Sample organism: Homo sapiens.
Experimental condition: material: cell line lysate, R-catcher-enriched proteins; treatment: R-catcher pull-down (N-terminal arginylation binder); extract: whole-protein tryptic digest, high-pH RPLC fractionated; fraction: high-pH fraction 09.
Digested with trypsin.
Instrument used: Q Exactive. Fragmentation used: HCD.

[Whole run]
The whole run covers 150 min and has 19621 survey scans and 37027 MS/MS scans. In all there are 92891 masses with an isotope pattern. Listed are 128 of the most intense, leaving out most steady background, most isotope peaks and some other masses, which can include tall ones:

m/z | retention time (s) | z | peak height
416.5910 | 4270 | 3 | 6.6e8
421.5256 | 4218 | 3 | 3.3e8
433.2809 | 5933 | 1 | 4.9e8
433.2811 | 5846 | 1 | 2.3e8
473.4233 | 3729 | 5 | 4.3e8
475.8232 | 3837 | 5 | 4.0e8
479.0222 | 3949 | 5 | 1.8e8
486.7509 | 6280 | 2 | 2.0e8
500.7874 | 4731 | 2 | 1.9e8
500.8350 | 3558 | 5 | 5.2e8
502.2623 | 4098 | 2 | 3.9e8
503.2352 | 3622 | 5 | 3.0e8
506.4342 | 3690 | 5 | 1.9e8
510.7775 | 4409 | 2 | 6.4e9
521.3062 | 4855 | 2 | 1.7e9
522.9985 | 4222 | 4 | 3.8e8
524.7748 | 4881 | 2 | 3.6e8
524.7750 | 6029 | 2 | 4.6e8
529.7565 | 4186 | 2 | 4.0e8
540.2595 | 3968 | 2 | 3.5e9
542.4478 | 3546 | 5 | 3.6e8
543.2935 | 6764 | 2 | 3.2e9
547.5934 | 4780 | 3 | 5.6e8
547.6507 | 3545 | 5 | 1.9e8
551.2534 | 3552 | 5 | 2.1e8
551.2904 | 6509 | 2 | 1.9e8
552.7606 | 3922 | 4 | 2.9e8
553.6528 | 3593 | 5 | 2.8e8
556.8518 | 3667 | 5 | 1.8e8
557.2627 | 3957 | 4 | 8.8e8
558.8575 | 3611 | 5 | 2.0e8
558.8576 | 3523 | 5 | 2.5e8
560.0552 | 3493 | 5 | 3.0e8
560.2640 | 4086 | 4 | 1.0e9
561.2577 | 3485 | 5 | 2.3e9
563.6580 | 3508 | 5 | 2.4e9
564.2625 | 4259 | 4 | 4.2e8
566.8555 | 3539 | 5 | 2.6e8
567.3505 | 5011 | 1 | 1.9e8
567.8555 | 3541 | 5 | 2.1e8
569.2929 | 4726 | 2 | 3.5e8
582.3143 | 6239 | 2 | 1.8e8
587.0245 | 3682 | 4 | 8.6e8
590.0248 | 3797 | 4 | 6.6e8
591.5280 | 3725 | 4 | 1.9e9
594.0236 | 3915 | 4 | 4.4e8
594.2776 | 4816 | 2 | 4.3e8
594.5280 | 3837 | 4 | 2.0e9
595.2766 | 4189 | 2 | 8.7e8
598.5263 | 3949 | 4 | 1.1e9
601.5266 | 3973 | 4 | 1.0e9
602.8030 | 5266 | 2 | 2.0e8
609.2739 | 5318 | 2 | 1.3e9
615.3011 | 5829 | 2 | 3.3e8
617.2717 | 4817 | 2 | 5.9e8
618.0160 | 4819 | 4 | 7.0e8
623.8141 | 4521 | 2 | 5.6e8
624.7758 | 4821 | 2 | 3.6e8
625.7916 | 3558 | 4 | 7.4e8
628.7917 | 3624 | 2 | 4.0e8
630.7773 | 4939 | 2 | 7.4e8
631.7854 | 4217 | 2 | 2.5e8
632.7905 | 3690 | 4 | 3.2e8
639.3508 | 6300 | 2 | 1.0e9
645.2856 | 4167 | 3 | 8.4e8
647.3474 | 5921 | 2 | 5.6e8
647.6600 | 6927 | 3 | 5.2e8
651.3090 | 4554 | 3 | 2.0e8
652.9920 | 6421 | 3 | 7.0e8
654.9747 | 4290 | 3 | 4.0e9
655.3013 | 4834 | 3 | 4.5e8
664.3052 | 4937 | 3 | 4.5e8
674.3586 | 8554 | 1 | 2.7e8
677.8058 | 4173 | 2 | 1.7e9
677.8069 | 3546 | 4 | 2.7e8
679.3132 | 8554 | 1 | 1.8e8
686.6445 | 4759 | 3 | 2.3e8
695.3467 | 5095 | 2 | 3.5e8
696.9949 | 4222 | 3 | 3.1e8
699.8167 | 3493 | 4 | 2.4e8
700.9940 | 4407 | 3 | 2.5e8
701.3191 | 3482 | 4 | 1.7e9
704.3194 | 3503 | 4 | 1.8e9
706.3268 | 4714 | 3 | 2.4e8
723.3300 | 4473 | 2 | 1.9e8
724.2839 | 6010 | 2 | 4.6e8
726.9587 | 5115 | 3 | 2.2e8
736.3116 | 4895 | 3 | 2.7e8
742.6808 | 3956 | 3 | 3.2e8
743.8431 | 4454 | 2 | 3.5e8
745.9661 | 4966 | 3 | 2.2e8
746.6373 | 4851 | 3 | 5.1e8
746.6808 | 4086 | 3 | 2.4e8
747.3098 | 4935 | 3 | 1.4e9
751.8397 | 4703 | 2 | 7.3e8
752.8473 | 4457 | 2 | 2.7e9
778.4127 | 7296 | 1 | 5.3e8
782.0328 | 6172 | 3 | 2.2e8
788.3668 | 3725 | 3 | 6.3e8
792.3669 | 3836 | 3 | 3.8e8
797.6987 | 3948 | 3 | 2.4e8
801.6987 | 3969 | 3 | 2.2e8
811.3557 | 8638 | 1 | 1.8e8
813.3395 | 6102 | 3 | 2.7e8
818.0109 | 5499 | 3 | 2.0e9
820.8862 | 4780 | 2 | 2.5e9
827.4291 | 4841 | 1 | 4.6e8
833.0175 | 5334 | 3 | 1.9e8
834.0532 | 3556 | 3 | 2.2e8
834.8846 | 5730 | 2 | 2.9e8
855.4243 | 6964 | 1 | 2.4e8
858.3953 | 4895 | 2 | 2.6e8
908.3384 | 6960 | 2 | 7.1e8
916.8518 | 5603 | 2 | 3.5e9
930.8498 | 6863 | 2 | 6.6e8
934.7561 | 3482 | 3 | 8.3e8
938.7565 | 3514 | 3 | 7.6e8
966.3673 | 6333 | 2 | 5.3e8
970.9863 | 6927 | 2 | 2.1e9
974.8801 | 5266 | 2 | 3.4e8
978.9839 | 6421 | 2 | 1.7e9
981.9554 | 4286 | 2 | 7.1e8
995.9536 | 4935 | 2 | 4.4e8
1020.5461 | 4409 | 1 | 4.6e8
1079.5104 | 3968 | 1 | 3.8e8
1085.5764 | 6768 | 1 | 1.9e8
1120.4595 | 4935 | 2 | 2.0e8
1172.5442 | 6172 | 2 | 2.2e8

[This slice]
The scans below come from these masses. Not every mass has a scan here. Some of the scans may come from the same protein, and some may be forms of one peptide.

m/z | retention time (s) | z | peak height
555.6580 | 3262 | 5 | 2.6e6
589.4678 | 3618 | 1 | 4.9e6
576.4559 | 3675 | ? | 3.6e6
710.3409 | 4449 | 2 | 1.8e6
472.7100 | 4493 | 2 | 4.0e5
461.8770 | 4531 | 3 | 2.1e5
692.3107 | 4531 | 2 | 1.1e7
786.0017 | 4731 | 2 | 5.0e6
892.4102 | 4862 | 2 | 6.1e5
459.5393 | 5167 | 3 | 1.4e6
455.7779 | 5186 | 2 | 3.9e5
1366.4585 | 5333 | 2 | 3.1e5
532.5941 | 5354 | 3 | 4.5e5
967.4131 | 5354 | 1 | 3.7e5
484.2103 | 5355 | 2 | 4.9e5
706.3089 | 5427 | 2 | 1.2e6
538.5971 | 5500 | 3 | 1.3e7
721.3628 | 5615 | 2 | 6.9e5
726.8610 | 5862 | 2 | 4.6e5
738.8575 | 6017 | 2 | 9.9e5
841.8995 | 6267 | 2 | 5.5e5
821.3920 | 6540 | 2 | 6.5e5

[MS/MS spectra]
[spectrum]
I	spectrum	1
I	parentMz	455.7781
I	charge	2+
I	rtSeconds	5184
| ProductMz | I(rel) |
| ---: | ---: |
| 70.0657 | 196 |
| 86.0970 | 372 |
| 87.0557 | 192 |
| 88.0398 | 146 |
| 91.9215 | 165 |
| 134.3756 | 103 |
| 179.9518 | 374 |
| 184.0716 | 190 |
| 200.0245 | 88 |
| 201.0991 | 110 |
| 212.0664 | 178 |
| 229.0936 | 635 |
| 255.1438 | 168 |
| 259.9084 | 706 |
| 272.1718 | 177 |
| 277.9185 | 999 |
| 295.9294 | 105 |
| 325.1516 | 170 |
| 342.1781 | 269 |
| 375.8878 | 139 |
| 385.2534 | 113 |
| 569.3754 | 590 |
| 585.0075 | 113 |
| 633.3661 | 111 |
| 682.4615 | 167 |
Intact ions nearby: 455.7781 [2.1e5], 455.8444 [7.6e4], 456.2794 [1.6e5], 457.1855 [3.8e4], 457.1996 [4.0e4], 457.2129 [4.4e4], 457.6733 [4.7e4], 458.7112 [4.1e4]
Match: NNLLALPR
P(correct): 0.98
Other possibilities: nothing close
Source protein: Protein GREB1 (GREB1, Q4ZG55)
Peak labels: [(70.0657, "imm P"), (86.0970, "imm L/I"), (87.0557, "a1"), (201.0991, "a2"), (212.0664, "b2-NH3"), (229.0936, "b2"), (255.1438, "y2-NH3"), (272.1718, "y2"), (325.1516, "b3-NH3"), (342.1781, "b3"), (385.2534, "y3"), (569.3754, "y5"), (682.4615, "y6")]

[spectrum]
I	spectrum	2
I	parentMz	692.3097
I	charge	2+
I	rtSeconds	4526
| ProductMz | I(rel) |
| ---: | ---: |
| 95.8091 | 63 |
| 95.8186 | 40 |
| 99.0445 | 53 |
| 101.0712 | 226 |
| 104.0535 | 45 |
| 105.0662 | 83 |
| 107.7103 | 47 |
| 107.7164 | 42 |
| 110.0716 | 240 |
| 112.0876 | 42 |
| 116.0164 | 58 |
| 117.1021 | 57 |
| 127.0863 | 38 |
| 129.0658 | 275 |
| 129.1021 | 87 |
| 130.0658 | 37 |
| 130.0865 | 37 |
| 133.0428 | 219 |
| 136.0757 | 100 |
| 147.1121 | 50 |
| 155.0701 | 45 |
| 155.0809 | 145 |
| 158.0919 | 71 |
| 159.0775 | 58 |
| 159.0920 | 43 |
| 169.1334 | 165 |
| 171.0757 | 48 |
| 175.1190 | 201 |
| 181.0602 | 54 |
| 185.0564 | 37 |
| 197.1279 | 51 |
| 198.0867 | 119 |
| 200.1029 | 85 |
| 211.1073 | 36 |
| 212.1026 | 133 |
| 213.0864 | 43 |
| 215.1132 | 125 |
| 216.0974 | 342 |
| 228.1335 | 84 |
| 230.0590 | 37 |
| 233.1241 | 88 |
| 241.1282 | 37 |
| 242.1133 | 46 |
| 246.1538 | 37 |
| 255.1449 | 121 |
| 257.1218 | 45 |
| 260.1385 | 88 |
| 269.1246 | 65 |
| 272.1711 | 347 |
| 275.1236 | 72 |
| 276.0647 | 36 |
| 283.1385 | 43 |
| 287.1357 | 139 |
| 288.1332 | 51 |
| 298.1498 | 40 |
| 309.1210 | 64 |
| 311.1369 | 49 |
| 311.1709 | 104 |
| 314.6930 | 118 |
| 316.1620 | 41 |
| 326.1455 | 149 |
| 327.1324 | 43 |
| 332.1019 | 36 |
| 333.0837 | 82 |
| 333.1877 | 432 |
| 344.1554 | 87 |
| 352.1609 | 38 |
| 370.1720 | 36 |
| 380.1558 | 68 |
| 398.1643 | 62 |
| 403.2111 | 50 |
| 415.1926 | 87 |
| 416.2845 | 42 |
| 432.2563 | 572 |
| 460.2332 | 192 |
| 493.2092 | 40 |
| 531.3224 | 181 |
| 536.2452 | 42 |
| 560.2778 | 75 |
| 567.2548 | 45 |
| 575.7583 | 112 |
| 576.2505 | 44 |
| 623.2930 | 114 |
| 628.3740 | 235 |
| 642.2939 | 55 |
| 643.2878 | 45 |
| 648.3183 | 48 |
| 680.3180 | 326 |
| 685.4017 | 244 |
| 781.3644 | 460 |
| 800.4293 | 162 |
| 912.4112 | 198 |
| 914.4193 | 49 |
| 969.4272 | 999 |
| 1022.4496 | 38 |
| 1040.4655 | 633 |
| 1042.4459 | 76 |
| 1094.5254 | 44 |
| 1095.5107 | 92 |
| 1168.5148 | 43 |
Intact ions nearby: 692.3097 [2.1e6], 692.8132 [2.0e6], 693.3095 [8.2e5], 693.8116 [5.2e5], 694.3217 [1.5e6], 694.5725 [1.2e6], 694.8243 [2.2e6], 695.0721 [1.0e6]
Match: GASQAGMTGYGMPR
P(correct): 0.99
Other possibilities: nothing close
Source protein: Transgelin-2 (TAGLN2, P37802) (or a close relative)
Peak labels: [(101.0712, "a2"), (104.0535, "imm M"), (112.0876, "imm R-NH3"), (129.0658, "b2"), (136.0757, "imm Y"), (158.0919, "y1-NH3"), (159.0775, "int AS"), (175.1190, "y1"), (198.0867, "b3-H2O"), (200.1029, "int QA"), (216.0974, "b3"), (255.1449, "y2-NH3"), (257.1218, "int QAG"), (269.1246, "int ASQ-H2O"), (272.1711, "y2"), (287.1357, "int ASQ"), (316.1620, "a4"), (326.1455, "b4-H2O"), (327.1324, "b4-NH3"), (344.1554, "b4"), (398.1643, "b5-NH3"), (403.2111, "y3"), (415.1926, "b5"), (460.2332, "y4"), (575.7583, "y11-H2O²⁺"), (576.2505, "y11-NH3²⁺"), (623.2930, "y5"), (680.3180, "y6"), (781.3644, "y7"), (912.4112, "y8"), (969.4272, "y9"), (1022.4496, "y10-H2O"), (1040.4655, "y10"), (1168.5148, "y11")]

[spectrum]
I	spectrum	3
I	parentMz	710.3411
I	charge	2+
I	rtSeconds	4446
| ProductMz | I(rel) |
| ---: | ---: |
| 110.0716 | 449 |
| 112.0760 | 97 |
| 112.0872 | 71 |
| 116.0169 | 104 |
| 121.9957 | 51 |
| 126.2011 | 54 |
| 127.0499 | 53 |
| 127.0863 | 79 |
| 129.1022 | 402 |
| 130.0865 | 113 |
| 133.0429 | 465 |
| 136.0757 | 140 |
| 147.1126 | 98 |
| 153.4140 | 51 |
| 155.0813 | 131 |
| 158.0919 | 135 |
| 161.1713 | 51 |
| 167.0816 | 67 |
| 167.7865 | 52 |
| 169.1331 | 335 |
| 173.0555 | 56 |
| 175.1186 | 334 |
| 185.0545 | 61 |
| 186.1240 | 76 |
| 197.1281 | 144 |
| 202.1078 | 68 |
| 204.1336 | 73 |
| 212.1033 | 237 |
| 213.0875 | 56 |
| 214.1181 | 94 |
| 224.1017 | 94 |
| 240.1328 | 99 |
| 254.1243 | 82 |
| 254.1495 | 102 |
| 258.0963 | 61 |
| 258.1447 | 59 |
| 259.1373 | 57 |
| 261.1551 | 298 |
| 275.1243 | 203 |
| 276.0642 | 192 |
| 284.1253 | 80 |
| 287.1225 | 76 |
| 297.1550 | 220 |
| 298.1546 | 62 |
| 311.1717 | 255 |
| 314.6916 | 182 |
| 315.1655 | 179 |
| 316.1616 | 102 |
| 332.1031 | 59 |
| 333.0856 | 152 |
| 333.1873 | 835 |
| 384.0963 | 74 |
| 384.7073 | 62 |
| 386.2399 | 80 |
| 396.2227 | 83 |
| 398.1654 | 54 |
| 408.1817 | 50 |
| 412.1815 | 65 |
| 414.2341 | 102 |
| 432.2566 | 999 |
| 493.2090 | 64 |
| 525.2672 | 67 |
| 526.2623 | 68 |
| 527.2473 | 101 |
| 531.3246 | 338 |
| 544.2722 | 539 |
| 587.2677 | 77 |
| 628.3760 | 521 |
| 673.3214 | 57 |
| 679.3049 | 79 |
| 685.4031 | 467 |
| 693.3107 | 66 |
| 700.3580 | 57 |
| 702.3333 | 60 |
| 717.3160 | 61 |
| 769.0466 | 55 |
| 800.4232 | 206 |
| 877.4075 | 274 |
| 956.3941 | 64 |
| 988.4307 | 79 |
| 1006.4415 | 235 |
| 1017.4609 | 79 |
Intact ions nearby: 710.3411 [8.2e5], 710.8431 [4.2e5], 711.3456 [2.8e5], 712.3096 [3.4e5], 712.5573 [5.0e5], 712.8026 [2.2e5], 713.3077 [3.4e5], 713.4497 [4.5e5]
Match: K[Formyl]GTVEGFEPADNK
P(correct): 0.85
Other possibilities: nothing close
Source protein: Signal recognition particle 14 kDa protein (SRP14, P37108)
Peak labels: [(129.1022, "a1"), (130.0865, "y1-NH3"), (147.1126, "y1"), (186.1240, "a2"), (214.1181, "b2"), (240.1328, "int GTV-H2O"), (258.1447, "int GTV"), (261.1551, "y2"), (284.1253, "int PAD"), (297.1550, "b3-H2O"), (315.1655, "b3"), (386.2399, "a4"), (396.2227, "b4-H2O"), (398.1654, "int PADN"), (414.2341, "b4"), (525.2672, "b5-H2O"), (526.2623, "y5-H2O"), (527.2473, "y5-NH3"), (544.2722, "y5"), (877.4075, "y8"), (988.4307, "y9-H2O"), (1006.4415, "y9")]

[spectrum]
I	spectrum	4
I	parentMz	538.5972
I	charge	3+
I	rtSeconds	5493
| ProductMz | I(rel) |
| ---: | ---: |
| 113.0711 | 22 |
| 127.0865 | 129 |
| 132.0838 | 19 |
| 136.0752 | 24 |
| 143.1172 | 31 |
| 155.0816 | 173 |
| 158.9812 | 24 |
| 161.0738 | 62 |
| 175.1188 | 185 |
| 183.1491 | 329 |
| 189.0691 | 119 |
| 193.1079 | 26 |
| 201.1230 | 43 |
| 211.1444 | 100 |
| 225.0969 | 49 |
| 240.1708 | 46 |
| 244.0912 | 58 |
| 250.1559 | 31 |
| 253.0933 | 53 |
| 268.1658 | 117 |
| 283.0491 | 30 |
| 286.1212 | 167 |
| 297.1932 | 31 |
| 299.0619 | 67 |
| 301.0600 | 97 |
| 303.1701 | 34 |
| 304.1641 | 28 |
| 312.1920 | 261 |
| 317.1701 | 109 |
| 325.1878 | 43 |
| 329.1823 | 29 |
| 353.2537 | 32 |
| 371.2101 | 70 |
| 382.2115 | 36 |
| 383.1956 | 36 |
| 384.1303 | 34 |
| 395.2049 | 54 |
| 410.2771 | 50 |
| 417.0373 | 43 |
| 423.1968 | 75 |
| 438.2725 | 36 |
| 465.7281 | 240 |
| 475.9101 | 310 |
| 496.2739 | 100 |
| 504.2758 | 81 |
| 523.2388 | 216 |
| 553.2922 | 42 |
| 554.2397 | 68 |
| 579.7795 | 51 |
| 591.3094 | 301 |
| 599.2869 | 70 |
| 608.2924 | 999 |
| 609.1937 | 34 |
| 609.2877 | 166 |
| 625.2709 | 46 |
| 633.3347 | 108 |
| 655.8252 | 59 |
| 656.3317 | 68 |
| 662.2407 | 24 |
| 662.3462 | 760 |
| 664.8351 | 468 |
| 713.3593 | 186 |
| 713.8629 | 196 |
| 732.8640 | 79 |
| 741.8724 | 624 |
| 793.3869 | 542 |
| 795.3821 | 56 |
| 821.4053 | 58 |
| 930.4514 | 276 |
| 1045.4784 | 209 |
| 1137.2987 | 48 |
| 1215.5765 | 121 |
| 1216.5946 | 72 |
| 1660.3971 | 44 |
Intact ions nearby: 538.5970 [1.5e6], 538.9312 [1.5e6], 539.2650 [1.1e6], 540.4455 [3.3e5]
Match: MGPLGLDHMASSIER
P(correct): 0.99
Other possibilities: nothing close
Source protein: Heterogeneous nuclear ribonucleoprotein M (HNRNPM, P52272)
Peak labels: [(127.0865, "int GP-CO"), (155.0816, "int GP"), (161.0738, "a2"), (175.1188, "y1"), (183.1491, "int PL-CO"), (189.0691, "b2"), (201.1230, "int SI"), (211.1444, "int PL"), (225.0969, "int DH-CO"), (253.0933, "int DH"), (268.1658, "int GPL"), (286.1212, "b3"), (304.1641, "y2"), (325.1878, "int GPLG"), (384.1303, "int DHM"), (423.1968, "int GLDH"), (465.7281, "y8²⁺"), (475.9101, "y13³⁺"), (496.2739, "int PLGLD"), (504.2758, "y4"), (523.2388, "y9²⁺"), (579.7795, "y10²⁺"), (591.3094, "y5"), (599.2869, "y11-H2O²⁺"), (608.2924, "y11²⁺"), (633.3347, "int PLGLDH"), (662.3462, "y6"), (664.8351, "y12²⁺"), (713.3593, "y13²⁺"), (713.8629, "y13²⁺ isotope"), (732.8640, "y14-H2O²⁺"), (741.8724, "y14²⁺"), (793.3869, "y7"), (821.4053, "b8"), (930.4514, "y8"), (1045.4784, "y9"), (1215.5765, "y11")]

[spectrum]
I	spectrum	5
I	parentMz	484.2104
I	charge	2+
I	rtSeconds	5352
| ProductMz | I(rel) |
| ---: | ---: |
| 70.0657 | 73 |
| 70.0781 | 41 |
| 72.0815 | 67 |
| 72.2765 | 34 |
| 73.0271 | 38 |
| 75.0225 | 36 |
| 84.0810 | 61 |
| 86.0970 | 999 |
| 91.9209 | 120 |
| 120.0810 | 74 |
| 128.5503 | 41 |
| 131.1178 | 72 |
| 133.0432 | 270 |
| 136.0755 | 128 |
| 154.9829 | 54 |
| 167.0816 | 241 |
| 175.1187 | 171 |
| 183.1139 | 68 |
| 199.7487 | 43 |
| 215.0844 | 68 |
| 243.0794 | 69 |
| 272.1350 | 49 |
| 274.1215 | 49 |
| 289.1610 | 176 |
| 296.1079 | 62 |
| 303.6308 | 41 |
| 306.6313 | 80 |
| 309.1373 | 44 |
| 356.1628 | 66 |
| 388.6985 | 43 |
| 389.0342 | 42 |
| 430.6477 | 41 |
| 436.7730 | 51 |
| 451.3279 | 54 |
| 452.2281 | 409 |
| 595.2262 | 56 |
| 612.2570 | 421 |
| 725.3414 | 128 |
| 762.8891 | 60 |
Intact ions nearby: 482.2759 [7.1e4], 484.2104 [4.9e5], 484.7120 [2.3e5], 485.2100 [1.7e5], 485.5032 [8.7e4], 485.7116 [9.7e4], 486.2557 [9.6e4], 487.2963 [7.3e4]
Match: [Gln->pyro-Glu]-QMLC[Carbamidomethyl]YNR
P(correct): 0.98
Other possibilities: nothing close
Source protein: Mitochondrial-processing peptidase subunit beta (PMPCB, O75439)
Peak labels: [(86.0970, "imm L/I"), (133.0432, "imm C(cam)"), (136.0755, "imm Y"), (175.1187, "y1"), (215.0844, "a2"), (243.0794, "b2"), (272.1350, "y2-NH3"), (274.1215, "int LC[Carbamidomethyl]"), (289.1610, "y2"), (306.6313, "y4²⁺"), (356.1628, "b3"), (452.2281, "y3"), (595.2262, "y4-NH3"), (612.2570, "y4"), (725.3414, "y5")]

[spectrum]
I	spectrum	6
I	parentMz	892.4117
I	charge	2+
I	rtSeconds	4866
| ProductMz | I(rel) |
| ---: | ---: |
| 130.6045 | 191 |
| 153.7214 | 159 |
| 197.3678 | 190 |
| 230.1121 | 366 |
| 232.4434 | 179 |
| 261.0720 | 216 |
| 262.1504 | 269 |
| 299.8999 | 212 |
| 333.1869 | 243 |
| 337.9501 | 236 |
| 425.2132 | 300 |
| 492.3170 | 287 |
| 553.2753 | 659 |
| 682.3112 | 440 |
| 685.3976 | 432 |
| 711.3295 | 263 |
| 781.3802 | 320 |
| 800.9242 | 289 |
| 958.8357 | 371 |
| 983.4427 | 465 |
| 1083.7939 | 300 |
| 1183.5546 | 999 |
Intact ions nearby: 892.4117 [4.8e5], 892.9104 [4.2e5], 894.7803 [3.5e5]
Match: TQDQQSLSDVEGAYSR
P(correct): 0.99
Other possibilities: nothing close
Source protein: Progesterone receptor (PGR, P06401)
Peak labels: [(230.1121, "b2"), (262.1504, "y2"), (425.2132, "y3"), (553.2753, "y5"), (682.3112, "y6"), (711.3295, "y13-H2O²⁺"), (781.3802, "y7"), (983.4427, "y9"), (1183.5546, "y11")]

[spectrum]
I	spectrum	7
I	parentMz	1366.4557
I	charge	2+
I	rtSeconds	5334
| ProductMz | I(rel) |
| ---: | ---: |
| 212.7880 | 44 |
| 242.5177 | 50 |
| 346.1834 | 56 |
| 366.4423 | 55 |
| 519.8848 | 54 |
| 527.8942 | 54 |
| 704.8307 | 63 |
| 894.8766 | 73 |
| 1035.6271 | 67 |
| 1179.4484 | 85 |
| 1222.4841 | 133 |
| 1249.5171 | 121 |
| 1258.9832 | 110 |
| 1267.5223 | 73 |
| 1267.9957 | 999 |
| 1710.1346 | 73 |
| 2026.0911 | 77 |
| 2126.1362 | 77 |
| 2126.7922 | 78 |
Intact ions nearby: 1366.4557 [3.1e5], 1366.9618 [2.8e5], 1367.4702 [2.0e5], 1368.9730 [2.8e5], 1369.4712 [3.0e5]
Match: no confident match

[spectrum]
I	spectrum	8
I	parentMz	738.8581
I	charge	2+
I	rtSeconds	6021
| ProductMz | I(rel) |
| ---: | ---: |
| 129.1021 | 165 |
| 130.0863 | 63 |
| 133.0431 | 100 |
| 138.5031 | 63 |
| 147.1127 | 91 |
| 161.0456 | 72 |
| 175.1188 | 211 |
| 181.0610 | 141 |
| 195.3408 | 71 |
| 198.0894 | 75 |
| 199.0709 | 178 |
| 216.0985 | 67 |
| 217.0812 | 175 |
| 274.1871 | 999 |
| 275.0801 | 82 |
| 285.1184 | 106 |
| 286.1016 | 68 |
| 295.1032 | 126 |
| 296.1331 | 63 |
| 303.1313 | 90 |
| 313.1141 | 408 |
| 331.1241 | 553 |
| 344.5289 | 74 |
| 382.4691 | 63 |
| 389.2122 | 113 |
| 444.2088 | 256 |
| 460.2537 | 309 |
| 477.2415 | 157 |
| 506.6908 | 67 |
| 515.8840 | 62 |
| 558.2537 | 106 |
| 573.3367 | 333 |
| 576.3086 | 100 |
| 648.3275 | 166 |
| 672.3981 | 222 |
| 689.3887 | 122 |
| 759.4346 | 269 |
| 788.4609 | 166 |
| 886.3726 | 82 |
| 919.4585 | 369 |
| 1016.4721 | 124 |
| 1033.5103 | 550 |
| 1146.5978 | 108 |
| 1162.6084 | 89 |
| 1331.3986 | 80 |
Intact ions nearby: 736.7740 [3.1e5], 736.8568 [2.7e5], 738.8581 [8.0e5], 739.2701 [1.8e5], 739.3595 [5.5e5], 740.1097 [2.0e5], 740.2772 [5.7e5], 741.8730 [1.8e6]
Match: [Formyl]-STNLNC[Carbamidomethyl]SVIADVR
P(correct): 0.85
Other possibilities: nothing close
Source protein: Large ribosomal subunit protein mL53 (MRPL53, Q96EL3)
Peak labels: [(133.0431, "imm C(cam)"), (175.1188, "y1"), (199.0709, "b2-H2O"), (216.0985, "int TN"), (217.0812, "b2"), (274.1871, "y2"), (275.0801, "int NC[Carbamidomethyl]"), (303.1313, "a3"), (313.1141, "b3-H2O"), (331.1241, "b3"), (389.2122, "y3"), (444.2088, "b4"), (460.2537, "y4"), (558.2537, "b5"), (573.3367, "y5"), (672.3981, "y6"), (759.4346, "y7"), (886.3726, "b8-H2O"), (919.4585, "y8"), (1016.4721, "y9-NH3"), (1033.5103, "y9"), (1146.5978, "y10")]

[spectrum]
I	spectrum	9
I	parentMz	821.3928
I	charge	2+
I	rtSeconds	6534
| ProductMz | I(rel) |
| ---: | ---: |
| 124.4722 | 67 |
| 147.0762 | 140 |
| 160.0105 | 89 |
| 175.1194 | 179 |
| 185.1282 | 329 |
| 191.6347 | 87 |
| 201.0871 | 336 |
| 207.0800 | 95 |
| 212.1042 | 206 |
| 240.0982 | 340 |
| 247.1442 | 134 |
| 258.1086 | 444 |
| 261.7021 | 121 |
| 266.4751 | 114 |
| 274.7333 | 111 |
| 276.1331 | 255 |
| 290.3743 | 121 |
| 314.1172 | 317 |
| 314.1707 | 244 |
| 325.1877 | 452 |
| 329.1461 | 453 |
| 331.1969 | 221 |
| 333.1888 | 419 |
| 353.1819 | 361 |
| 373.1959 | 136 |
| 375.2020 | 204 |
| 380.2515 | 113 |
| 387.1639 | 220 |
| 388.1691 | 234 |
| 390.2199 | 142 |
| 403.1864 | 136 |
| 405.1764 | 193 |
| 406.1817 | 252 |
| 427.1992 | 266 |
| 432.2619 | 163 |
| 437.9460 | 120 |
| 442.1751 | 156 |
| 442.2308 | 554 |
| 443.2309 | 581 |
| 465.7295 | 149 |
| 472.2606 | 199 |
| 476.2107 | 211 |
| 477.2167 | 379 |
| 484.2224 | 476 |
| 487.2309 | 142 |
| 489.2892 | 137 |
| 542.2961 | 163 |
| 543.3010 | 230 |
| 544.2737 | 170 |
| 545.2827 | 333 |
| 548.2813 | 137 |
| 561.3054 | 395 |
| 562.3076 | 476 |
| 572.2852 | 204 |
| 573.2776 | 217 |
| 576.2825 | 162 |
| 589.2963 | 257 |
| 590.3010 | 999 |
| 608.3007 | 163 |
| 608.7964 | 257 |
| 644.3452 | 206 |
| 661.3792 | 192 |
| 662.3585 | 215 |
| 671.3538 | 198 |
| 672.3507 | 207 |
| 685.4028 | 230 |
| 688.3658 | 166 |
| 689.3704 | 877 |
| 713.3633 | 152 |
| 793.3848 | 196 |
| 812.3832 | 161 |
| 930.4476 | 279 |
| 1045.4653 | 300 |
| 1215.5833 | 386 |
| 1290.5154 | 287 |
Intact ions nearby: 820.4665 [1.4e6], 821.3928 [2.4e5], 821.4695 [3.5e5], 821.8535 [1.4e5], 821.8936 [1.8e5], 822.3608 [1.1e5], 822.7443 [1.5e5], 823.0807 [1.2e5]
Against scan 4, this peptide measures about 28.00 Da heavier. Recurring here: scan 4's y6, y7, y8, y8²⁺, y9, y11, y11²⁺ and y13²⁺. Moved by the same mass: that scan's b3 to 314.1172.
Match: [Formyl]-MGPLGLDHMASSIER
P(correct): 0.85
Other possibilities: nothing close
Source protein: Heterogeneous nuclear ribonucleoprotein M (HNRNPM, P52272)
Peak labels: [(175.1194, "y1"), (314.1172, "b3"), (427.1992, "b4"), (465.7295, "y8²⁺"), (484.2224, "b5"), (608.3007, "y11²⁺"), (644.3452, "y6-H2O"), (662.3585, "y6"), (713.3633, "y13²⁺"), (793.3848, "y7"), (812.3832, "p-H2O²⁺"), (930.4476, "y8"), (1045.4653, "y9"), (1215.5833, "y11")]

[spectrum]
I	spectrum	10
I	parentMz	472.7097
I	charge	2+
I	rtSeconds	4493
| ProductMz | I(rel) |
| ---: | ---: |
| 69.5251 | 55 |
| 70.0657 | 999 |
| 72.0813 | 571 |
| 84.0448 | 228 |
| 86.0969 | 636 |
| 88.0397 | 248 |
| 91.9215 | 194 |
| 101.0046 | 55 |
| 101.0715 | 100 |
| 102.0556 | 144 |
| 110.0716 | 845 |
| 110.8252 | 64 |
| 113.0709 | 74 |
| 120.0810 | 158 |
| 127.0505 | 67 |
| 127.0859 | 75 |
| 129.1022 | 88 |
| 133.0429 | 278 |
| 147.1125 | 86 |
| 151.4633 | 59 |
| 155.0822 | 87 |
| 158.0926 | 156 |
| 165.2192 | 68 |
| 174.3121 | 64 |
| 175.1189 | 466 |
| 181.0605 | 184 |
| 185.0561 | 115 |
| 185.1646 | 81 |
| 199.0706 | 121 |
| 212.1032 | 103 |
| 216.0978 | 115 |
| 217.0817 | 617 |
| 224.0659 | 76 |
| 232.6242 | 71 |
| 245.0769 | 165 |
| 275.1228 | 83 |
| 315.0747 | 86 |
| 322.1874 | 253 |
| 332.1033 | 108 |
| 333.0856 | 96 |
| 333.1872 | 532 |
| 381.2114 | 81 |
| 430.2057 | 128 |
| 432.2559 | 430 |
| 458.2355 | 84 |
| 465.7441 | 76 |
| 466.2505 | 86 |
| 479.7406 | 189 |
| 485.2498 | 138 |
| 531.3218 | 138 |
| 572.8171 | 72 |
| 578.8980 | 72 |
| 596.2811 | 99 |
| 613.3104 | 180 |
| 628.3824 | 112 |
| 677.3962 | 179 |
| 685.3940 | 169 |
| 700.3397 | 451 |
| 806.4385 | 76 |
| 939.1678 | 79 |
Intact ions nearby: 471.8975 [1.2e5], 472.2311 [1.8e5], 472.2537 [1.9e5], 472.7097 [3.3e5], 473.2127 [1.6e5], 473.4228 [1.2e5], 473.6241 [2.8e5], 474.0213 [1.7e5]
Match: DESQYFR
P(correct): 0.98
Other possibilities: nothing close
Source protein: Phosphatidylinositol 3,4,5-trisphosphate-dependent Rac exchanger 1 protein (PREX1, Q8TCU6)
Peak labels: [(84.0448, "imm E-H2O"), (88.0397, "a1"), (101.0715, "imm Q"), (102.0556, "imm E"), (120.0810, "imm F"), (158.0926, "y1-NH3"), (175.1189, "y1"), (217.0817, "a2"), (245.0769, "b2"), (322.1874, "y2"), (485.2498, "y3"), (596.2811, "y4-NH3"), (613.3104, "y4"), (700.3397, "y5")]

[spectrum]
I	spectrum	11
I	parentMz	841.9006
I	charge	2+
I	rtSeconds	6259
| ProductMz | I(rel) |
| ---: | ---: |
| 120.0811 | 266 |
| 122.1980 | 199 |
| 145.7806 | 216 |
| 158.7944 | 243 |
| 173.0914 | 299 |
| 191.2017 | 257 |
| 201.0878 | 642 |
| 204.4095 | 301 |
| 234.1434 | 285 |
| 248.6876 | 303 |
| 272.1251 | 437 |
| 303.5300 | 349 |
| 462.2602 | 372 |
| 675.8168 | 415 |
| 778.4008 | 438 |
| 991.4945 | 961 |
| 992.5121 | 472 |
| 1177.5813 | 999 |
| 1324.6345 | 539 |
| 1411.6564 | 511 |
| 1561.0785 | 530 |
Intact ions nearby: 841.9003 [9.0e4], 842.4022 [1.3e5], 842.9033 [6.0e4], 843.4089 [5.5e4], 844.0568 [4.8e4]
Match: AEASFWTAEEVDLSK
P(correct): 0.99
Other possibilities: nothing close
Source protein: Ribonucleoside-diphosphate reductase subunit M2 (RRM2, P31350)
Peak labels: [(120.0811, "imm F"), (173.0914, "a2"), (201.0878, "b2"), (234.1434, "y2"), (272.1251, "b3"), (462.2602, "y4"), (991.4945, "y9"), (1177.5813, "y10"), (1324.6345, "y11"), (1411.6564, "y12")]

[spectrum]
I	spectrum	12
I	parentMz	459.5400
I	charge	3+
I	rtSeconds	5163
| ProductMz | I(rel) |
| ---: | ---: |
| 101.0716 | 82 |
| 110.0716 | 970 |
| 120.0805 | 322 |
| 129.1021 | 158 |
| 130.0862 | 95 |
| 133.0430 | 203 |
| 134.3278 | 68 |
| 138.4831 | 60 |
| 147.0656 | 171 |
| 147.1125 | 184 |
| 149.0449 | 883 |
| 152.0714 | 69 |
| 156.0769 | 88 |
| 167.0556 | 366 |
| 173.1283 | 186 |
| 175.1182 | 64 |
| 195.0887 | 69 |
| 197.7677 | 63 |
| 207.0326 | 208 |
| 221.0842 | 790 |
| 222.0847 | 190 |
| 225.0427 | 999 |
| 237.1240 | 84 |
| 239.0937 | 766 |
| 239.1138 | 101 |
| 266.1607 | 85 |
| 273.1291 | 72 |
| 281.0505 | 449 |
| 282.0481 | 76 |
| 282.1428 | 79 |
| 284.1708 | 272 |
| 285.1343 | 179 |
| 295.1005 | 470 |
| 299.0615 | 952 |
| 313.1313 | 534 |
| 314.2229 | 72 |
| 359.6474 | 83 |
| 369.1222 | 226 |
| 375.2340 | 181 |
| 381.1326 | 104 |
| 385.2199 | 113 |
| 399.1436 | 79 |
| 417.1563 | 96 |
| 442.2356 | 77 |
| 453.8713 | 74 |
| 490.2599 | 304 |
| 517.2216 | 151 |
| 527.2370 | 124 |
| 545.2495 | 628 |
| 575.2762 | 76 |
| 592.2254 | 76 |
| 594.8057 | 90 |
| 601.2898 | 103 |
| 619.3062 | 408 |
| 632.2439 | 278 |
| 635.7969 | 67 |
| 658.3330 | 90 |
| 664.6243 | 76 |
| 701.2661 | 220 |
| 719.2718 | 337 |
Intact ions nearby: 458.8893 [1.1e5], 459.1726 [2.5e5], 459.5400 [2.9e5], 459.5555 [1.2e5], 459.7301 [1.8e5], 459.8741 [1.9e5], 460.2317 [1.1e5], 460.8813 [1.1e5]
Match: [Formyl]-FHFGDSLC[Carbamidomethyl]THK
P(correct): 0.75
Other possibilities: nothing close
Source protein: Mitochondrial-processing peptidase subunit beta (PMPCB, O75439), if the peptide is right
Peak labels: [(110.0716, "imm H"), (120.0805, "imm F"), (129.1021, "y1-H2O"), (130.0862, "y1-NH3"), (133.0430, "imm C(cam)"), (147.1125, "y1"), (266.1607, "y2-H2O"), (273.1291, "y4²⁺"), (284.1708, "y2"), (285.1343, "a2"), (313.1313, "b2"), (381.1326, "int C[Carbamidomethyl]TH-H2O"), (385.2199, "y3"), (399.1436, "int C[Carbamidomethyl]TH"), (453.8713, "p-NH3³⁺"), (517.2216, "b4"), (527.2370, "y4-H2O"), (545.2495, "y4"), (632.2439, "b5"), (658.3330, "y5"), (701.2661, "b6-H2O"), (719.2718, "b6")]

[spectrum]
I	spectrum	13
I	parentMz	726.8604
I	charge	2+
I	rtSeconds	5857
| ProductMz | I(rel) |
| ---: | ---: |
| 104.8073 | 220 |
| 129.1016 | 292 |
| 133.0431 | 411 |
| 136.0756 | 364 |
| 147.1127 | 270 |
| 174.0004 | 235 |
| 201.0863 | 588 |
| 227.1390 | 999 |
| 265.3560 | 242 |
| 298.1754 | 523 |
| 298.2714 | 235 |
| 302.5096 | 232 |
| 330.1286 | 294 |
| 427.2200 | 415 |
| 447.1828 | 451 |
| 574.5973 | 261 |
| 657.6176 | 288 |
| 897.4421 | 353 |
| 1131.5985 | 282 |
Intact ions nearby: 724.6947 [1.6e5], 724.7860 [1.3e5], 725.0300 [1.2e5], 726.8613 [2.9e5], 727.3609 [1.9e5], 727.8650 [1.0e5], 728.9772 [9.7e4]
Match: [Formyl]-VVAEEAWENHLK
P(correct): 0.40
Other possibilities: nothing close
Source protein: Ubiquitin carboxyl-terminal hydrolase 15 (USP15, Q9Y4E8), if the peptide is right
Peak labels: [(129.1016, "y1-H2O"), (147.1127, "y1"), (227.1390, "b2"), (298.1754, "b3"), (330.1286, "int AEE"), (427.2200, "b4")]

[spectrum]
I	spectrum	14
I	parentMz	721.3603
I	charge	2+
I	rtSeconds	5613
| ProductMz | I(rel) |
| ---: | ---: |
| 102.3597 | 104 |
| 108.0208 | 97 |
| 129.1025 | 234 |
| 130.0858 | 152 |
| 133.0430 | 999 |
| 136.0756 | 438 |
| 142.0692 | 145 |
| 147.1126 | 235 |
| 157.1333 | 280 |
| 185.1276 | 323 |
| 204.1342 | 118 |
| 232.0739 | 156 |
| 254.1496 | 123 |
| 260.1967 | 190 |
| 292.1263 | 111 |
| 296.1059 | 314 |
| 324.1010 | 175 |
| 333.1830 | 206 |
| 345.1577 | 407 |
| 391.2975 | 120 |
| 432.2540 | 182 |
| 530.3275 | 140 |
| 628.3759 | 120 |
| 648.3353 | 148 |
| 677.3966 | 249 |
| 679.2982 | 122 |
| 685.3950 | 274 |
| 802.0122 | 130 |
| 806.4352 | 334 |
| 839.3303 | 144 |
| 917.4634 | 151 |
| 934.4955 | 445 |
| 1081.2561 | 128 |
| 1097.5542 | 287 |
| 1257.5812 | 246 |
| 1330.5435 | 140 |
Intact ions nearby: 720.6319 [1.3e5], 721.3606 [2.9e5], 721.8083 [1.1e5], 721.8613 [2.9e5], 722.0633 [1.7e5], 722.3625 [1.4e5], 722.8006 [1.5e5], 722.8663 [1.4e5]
Match: IAC[Carbamidomethyl]YQEFAAQLK
P(correct): 0.99
Other possibilities: nothing close
Source protein: Phosphatidylinositol 3,4,5-trisphosphate-dependent Rac exchanger 1 protein (PREX1, Q8TCU6)
Peak labels: [(129.1025, "y1-H2O"), (130.0858, "y1-NH3"), (133.0430, "imm C(cam)"), (136.0756, "imm Y"), (147.1126, "y1"), (157.1333, "a2"), (185.1276, "b2"), (232.0739, "int AC[Carbamidomethyl]"), (260.1967, "y2"), (292.1263, "int YQ"), (296.1059, "int C[Carbamidomethyl]Y-CO"), (324.1010, "int C[Carbamidomethyl]Y"), (345.1577, "b3"), (530.3275, "y5"), (677.3966, "y6"), (806.4352, "y7"), (917.4634, "y8-NH3"), (934.4955, "y8"), (1097.5542, "y9"), (1257.5812, "y10")]

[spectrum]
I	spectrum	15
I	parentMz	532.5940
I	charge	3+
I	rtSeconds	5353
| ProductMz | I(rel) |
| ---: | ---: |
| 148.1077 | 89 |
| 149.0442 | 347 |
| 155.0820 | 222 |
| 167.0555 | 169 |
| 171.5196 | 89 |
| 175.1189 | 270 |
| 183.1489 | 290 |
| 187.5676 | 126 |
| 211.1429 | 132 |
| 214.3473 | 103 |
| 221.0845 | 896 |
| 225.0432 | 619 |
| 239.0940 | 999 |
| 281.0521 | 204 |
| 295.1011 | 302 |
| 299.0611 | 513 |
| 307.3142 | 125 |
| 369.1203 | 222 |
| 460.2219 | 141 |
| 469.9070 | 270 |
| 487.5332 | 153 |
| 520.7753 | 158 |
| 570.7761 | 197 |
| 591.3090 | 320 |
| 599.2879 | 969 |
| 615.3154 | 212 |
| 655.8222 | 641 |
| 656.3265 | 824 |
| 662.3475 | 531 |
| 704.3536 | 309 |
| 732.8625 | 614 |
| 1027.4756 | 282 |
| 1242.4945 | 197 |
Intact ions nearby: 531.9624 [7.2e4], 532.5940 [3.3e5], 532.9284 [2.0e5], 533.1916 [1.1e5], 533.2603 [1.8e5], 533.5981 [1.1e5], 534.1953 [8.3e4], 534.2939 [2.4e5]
Relative to scan 4, this peptide measures about 18.01 Da lighter. Shared peaks include that scan's y1, y5 and y6. Shifted by that mass, divided by the ion's charge: scan 4's y9 to 1027.4756, y10²⁺ to 570.7761, y11²⁺ to 599.2879, y12²⁺ to 655.8222, y13²⁺ to 704.3536.
Match: MGPLGLD[Dehydrated]HMASSIER
P(correct): 0.85
Other possibilities: nothing close
Source protein: Heterogeneous nuclear ribonucleoprotein M (HNRNPM, P52272)
Peak labels: [(175.1189, "y1"), (469.9070, "y13³⁺"), (570.7761, "y10²⁺"), (591.3090, "y5"), (599.2879, "y11²⁺"), (655.8222, "y12²⁺"), (656.3265, "y12²⁺ isotope"), (662.3475, "y6"), (704.3536, "y13²⁺"), (732.8625, "y14²⁺"), (1027.4756, "y9")]

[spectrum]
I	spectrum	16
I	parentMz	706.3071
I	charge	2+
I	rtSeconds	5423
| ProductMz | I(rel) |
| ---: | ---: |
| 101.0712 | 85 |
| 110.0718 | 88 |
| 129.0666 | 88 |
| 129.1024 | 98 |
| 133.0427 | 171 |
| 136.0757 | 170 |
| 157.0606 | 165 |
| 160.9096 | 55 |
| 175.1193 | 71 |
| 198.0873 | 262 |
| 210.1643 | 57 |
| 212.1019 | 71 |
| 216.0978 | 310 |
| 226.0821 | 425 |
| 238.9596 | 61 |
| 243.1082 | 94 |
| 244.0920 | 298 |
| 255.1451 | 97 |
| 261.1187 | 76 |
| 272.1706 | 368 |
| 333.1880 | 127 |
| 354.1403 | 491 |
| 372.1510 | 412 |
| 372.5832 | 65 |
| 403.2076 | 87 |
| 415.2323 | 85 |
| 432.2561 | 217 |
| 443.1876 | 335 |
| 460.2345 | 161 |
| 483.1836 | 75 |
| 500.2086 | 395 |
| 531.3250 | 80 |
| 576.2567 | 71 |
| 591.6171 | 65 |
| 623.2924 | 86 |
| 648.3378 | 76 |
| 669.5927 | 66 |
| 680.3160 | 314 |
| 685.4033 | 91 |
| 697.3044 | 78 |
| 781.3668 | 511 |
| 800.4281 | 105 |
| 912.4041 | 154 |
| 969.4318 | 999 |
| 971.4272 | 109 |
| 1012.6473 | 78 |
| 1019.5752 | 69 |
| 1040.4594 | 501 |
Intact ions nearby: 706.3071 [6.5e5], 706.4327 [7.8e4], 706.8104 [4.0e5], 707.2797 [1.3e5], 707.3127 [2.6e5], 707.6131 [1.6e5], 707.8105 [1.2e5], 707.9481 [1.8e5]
Compared with scan 2, the neutral mass is about 27.99 Da heavier. The peaks in common include scan 2's y3, y4, y5, y6, y7, y8, y9 and y10. Shifted by that mass: scan 2's b2 to 157.0606, b3 to 244.0920, b4 to 372.1510, b5 to 443.1876.
Match: [Formyl]-GASQAGMTGYGMPR
P(correct): 0.90
Other possibilities: nothing close
Source protein: Transgelin-2 (TAGLN2, P37802) (or a close relative)
Peak labels: [(101.0712, "imm Q"), (129.0666, "a2"), (136.0757, "imm Y"), (157.0606, "b2"), (175.1193, "y1"), (216.0978, "a3"), (226.0821, "b3-H2O"), (244.0920, "b3"), (255.1451, "y2-NH3"), (272.1706, "y2"), (354.1403, "b4-H2O"), (372.1510, "b4"), (403.2076, "y3"), (443.1876, "b5"), (460.2345, "y4"), (483.1836, "b6-NH3"), (500.2086, "b6"), (576.2567, "y11-NH3²⁺"), (623.2924, "y5"), (680.3160, "y6"), (697.3044, "p-H2O²⁺"), (781.3668, "y7"), (912.4041, "y8"), (969.4318, "y9"), (1040.4594, "y10")]

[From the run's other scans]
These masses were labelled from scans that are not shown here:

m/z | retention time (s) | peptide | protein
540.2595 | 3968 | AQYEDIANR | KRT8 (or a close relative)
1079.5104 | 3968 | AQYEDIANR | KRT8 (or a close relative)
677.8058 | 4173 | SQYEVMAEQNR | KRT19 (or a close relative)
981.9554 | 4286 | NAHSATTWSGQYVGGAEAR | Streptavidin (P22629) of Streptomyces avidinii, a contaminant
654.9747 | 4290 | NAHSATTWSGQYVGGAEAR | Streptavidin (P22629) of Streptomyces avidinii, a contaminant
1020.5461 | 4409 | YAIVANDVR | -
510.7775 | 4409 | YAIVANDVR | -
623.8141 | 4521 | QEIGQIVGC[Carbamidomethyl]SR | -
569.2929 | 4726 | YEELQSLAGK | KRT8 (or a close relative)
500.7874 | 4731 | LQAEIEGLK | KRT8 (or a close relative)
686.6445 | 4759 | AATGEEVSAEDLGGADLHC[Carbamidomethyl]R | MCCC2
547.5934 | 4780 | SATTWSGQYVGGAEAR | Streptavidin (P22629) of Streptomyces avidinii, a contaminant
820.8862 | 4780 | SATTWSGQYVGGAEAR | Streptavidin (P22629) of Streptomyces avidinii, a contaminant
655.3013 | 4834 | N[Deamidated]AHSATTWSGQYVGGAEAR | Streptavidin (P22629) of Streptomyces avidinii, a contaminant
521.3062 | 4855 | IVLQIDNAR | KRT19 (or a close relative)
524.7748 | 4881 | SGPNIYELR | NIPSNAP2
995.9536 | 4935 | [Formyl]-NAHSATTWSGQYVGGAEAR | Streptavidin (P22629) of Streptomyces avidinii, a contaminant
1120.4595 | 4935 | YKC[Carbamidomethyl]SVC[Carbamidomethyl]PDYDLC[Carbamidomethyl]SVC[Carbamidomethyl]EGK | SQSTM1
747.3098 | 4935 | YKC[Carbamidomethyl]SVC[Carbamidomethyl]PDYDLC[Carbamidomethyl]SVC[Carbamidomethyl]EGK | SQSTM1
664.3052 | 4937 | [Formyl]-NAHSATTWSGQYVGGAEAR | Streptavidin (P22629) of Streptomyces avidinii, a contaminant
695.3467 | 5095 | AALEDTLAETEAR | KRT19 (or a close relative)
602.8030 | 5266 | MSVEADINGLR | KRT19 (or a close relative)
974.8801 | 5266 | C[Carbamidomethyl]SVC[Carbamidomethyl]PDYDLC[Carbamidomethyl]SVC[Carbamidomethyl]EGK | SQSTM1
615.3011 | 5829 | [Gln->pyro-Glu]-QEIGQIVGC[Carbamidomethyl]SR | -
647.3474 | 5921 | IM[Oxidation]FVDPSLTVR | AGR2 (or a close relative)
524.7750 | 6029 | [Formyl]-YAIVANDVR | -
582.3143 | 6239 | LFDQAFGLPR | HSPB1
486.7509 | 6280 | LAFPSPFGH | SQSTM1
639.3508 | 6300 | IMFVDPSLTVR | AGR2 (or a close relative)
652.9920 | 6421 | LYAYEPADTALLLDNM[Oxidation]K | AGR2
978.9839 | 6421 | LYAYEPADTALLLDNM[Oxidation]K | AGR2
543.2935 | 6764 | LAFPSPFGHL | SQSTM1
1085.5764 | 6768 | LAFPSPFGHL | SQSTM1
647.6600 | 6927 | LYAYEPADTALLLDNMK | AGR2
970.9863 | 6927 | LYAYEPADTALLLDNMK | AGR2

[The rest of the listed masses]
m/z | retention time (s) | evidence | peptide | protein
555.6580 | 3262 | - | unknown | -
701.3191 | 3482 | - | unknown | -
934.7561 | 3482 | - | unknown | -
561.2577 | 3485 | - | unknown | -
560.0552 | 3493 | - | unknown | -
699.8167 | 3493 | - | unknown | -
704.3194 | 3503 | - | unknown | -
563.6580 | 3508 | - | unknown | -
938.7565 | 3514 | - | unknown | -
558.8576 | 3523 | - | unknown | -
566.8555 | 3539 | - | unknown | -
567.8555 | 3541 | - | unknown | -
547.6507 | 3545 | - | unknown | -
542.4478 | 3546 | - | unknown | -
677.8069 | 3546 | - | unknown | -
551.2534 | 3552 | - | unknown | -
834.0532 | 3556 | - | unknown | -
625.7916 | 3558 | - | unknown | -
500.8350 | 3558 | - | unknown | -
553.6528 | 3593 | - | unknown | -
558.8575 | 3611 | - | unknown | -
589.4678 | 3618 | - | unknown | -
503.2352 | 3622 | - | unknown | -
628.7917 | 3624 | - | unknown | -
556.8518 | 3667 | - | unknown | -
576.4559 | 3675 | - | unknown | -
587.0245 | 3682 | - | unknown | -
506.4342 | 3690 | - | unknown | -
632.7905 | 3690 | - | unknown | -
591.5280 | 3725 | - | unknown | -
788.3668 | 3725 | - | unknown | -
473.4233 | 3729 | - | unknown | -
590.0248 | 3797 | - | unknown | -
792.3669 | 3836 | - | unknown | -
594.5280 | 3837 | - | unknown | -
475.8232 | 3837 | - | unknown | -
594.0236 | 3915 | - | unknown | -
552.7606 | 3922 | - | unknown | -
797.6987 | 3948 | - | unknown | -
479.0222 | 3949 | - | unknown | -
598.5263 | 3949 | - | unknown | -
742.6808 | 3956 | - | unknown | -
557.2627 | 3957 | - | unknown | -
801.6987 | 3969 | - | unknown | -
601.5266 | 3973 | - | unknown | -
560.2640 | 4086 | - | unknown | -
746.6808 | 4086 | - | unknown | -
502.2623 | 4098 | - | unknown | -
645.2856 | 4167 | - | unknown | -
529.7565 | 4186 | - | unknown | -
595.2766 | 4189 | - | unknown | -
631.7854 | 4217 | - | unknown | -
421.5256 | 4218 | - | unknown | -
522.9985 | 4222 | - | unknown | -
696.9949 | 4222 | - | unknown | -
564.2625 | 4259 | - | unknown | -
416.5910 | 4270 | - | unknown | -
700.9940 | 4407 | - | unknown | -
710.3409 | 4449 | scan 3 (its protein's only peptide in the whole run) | K[Formyl]GTVEGFEPADNK | SRP14 (rests on one peptide)
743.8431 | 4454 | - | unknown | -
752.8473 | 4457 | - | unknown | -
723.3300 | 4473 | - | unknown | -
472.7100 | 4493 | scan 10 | DESQYFR | PREX1
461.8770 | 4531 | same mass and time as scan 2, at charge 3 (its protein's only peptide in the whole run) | GASQAGMTGYGMPR | TAGLN2 (or a close relative) (rests on one peptide)
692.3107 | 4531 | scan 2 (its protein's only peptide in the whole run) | GASQAGMTGYGMPR | TAGLN2 (or a close relative) (rests on one peptide)
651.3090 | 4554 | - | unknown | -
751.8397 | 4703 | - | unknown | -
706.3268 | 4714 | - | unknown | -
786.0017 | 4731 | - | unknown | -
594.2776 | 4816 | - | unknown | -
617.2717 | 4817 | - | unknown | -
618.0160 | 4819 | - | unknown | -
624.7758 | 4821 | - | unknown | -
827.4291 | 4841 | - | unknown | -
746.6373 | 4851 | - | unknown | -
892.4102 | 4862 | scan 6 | TQDQQSLSDVEGAYSR | PGR
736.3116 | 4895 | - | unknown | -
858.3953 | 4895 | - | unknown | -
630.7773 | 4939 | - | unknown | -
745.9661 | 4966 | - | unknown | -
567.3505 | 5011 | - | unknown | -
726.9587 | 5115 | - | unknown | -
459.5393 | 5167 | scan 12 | [Formyl]-FHFGDSLC[Carbamidomethyl]THK (uncertain) | PMPCB, if the peptide is right
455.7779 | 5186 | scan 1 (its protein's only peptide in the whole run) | NNLLALPR | GREB1 (rests on one peptide)
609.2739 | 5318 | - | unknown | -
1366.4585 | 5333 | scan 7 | unknown | -
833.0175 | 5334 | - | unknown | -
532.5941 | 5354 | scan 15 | MGPLGLD[Dehydrated]HMASSIER | HNRNPM
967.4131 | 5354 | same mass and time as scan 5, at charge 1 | [Gln->pyro-Glu]-QMLC[Carbamidomethyl]YNR | PMPCB
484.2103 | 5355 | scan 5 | [Gln->pyro-Glu]-QMLC[Carbamidomethyl]YNR | PMPCB
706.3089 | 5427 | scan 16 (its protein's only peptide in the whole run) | [Formyl]-GASQAGMTGYGMPR | TAGLN2 (or a close relative) (rests on one peptide)
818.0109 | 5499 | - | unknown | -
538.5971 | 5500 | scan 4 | MGPLGLDHMASSIER | HNRNPM
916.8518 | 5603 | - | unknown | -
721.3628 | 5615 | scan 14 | IAC[Carbamidomethyl]YQEFAAQLK | PREX1
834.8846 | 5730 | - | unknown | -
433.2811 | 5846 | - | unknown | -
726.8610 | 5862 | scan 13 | [Formyl]-VVAEEAWENHLK (only a guess) | USP15, if the peptide is right
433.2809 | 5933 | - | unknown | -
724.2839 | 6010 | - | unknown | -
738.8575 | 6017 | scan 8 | [Formyl]-STNLNC[Carbamidomethyl]SVIADVR | MRPL53
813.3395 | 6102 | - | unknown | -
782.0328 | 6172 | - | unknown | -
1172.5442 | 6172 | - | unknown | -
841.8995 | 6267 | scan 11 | AEASFWTAEEVDLSK | RRM2
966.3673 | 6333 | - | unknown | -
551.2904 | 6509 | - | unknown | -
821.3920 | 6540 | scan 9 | [Formyl]-MGPLGLDHMASSIER | HNRNPM
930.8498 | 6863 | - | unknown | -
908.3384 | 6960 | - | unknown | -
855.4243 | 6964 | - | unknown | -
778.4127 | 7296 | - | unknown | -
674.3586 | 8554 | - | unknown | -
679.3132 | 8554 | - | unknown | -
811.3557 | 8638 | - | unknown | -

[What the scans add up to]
- Scans 10 and 14: 2 peptides of Phosphatidylinositol 3,4,5-trisphosphate-dependent Rac exchanger 1 protein (PREX1, Q8TCU6). These scans cover residues 588-594 and 934-945 of its 1659 residues.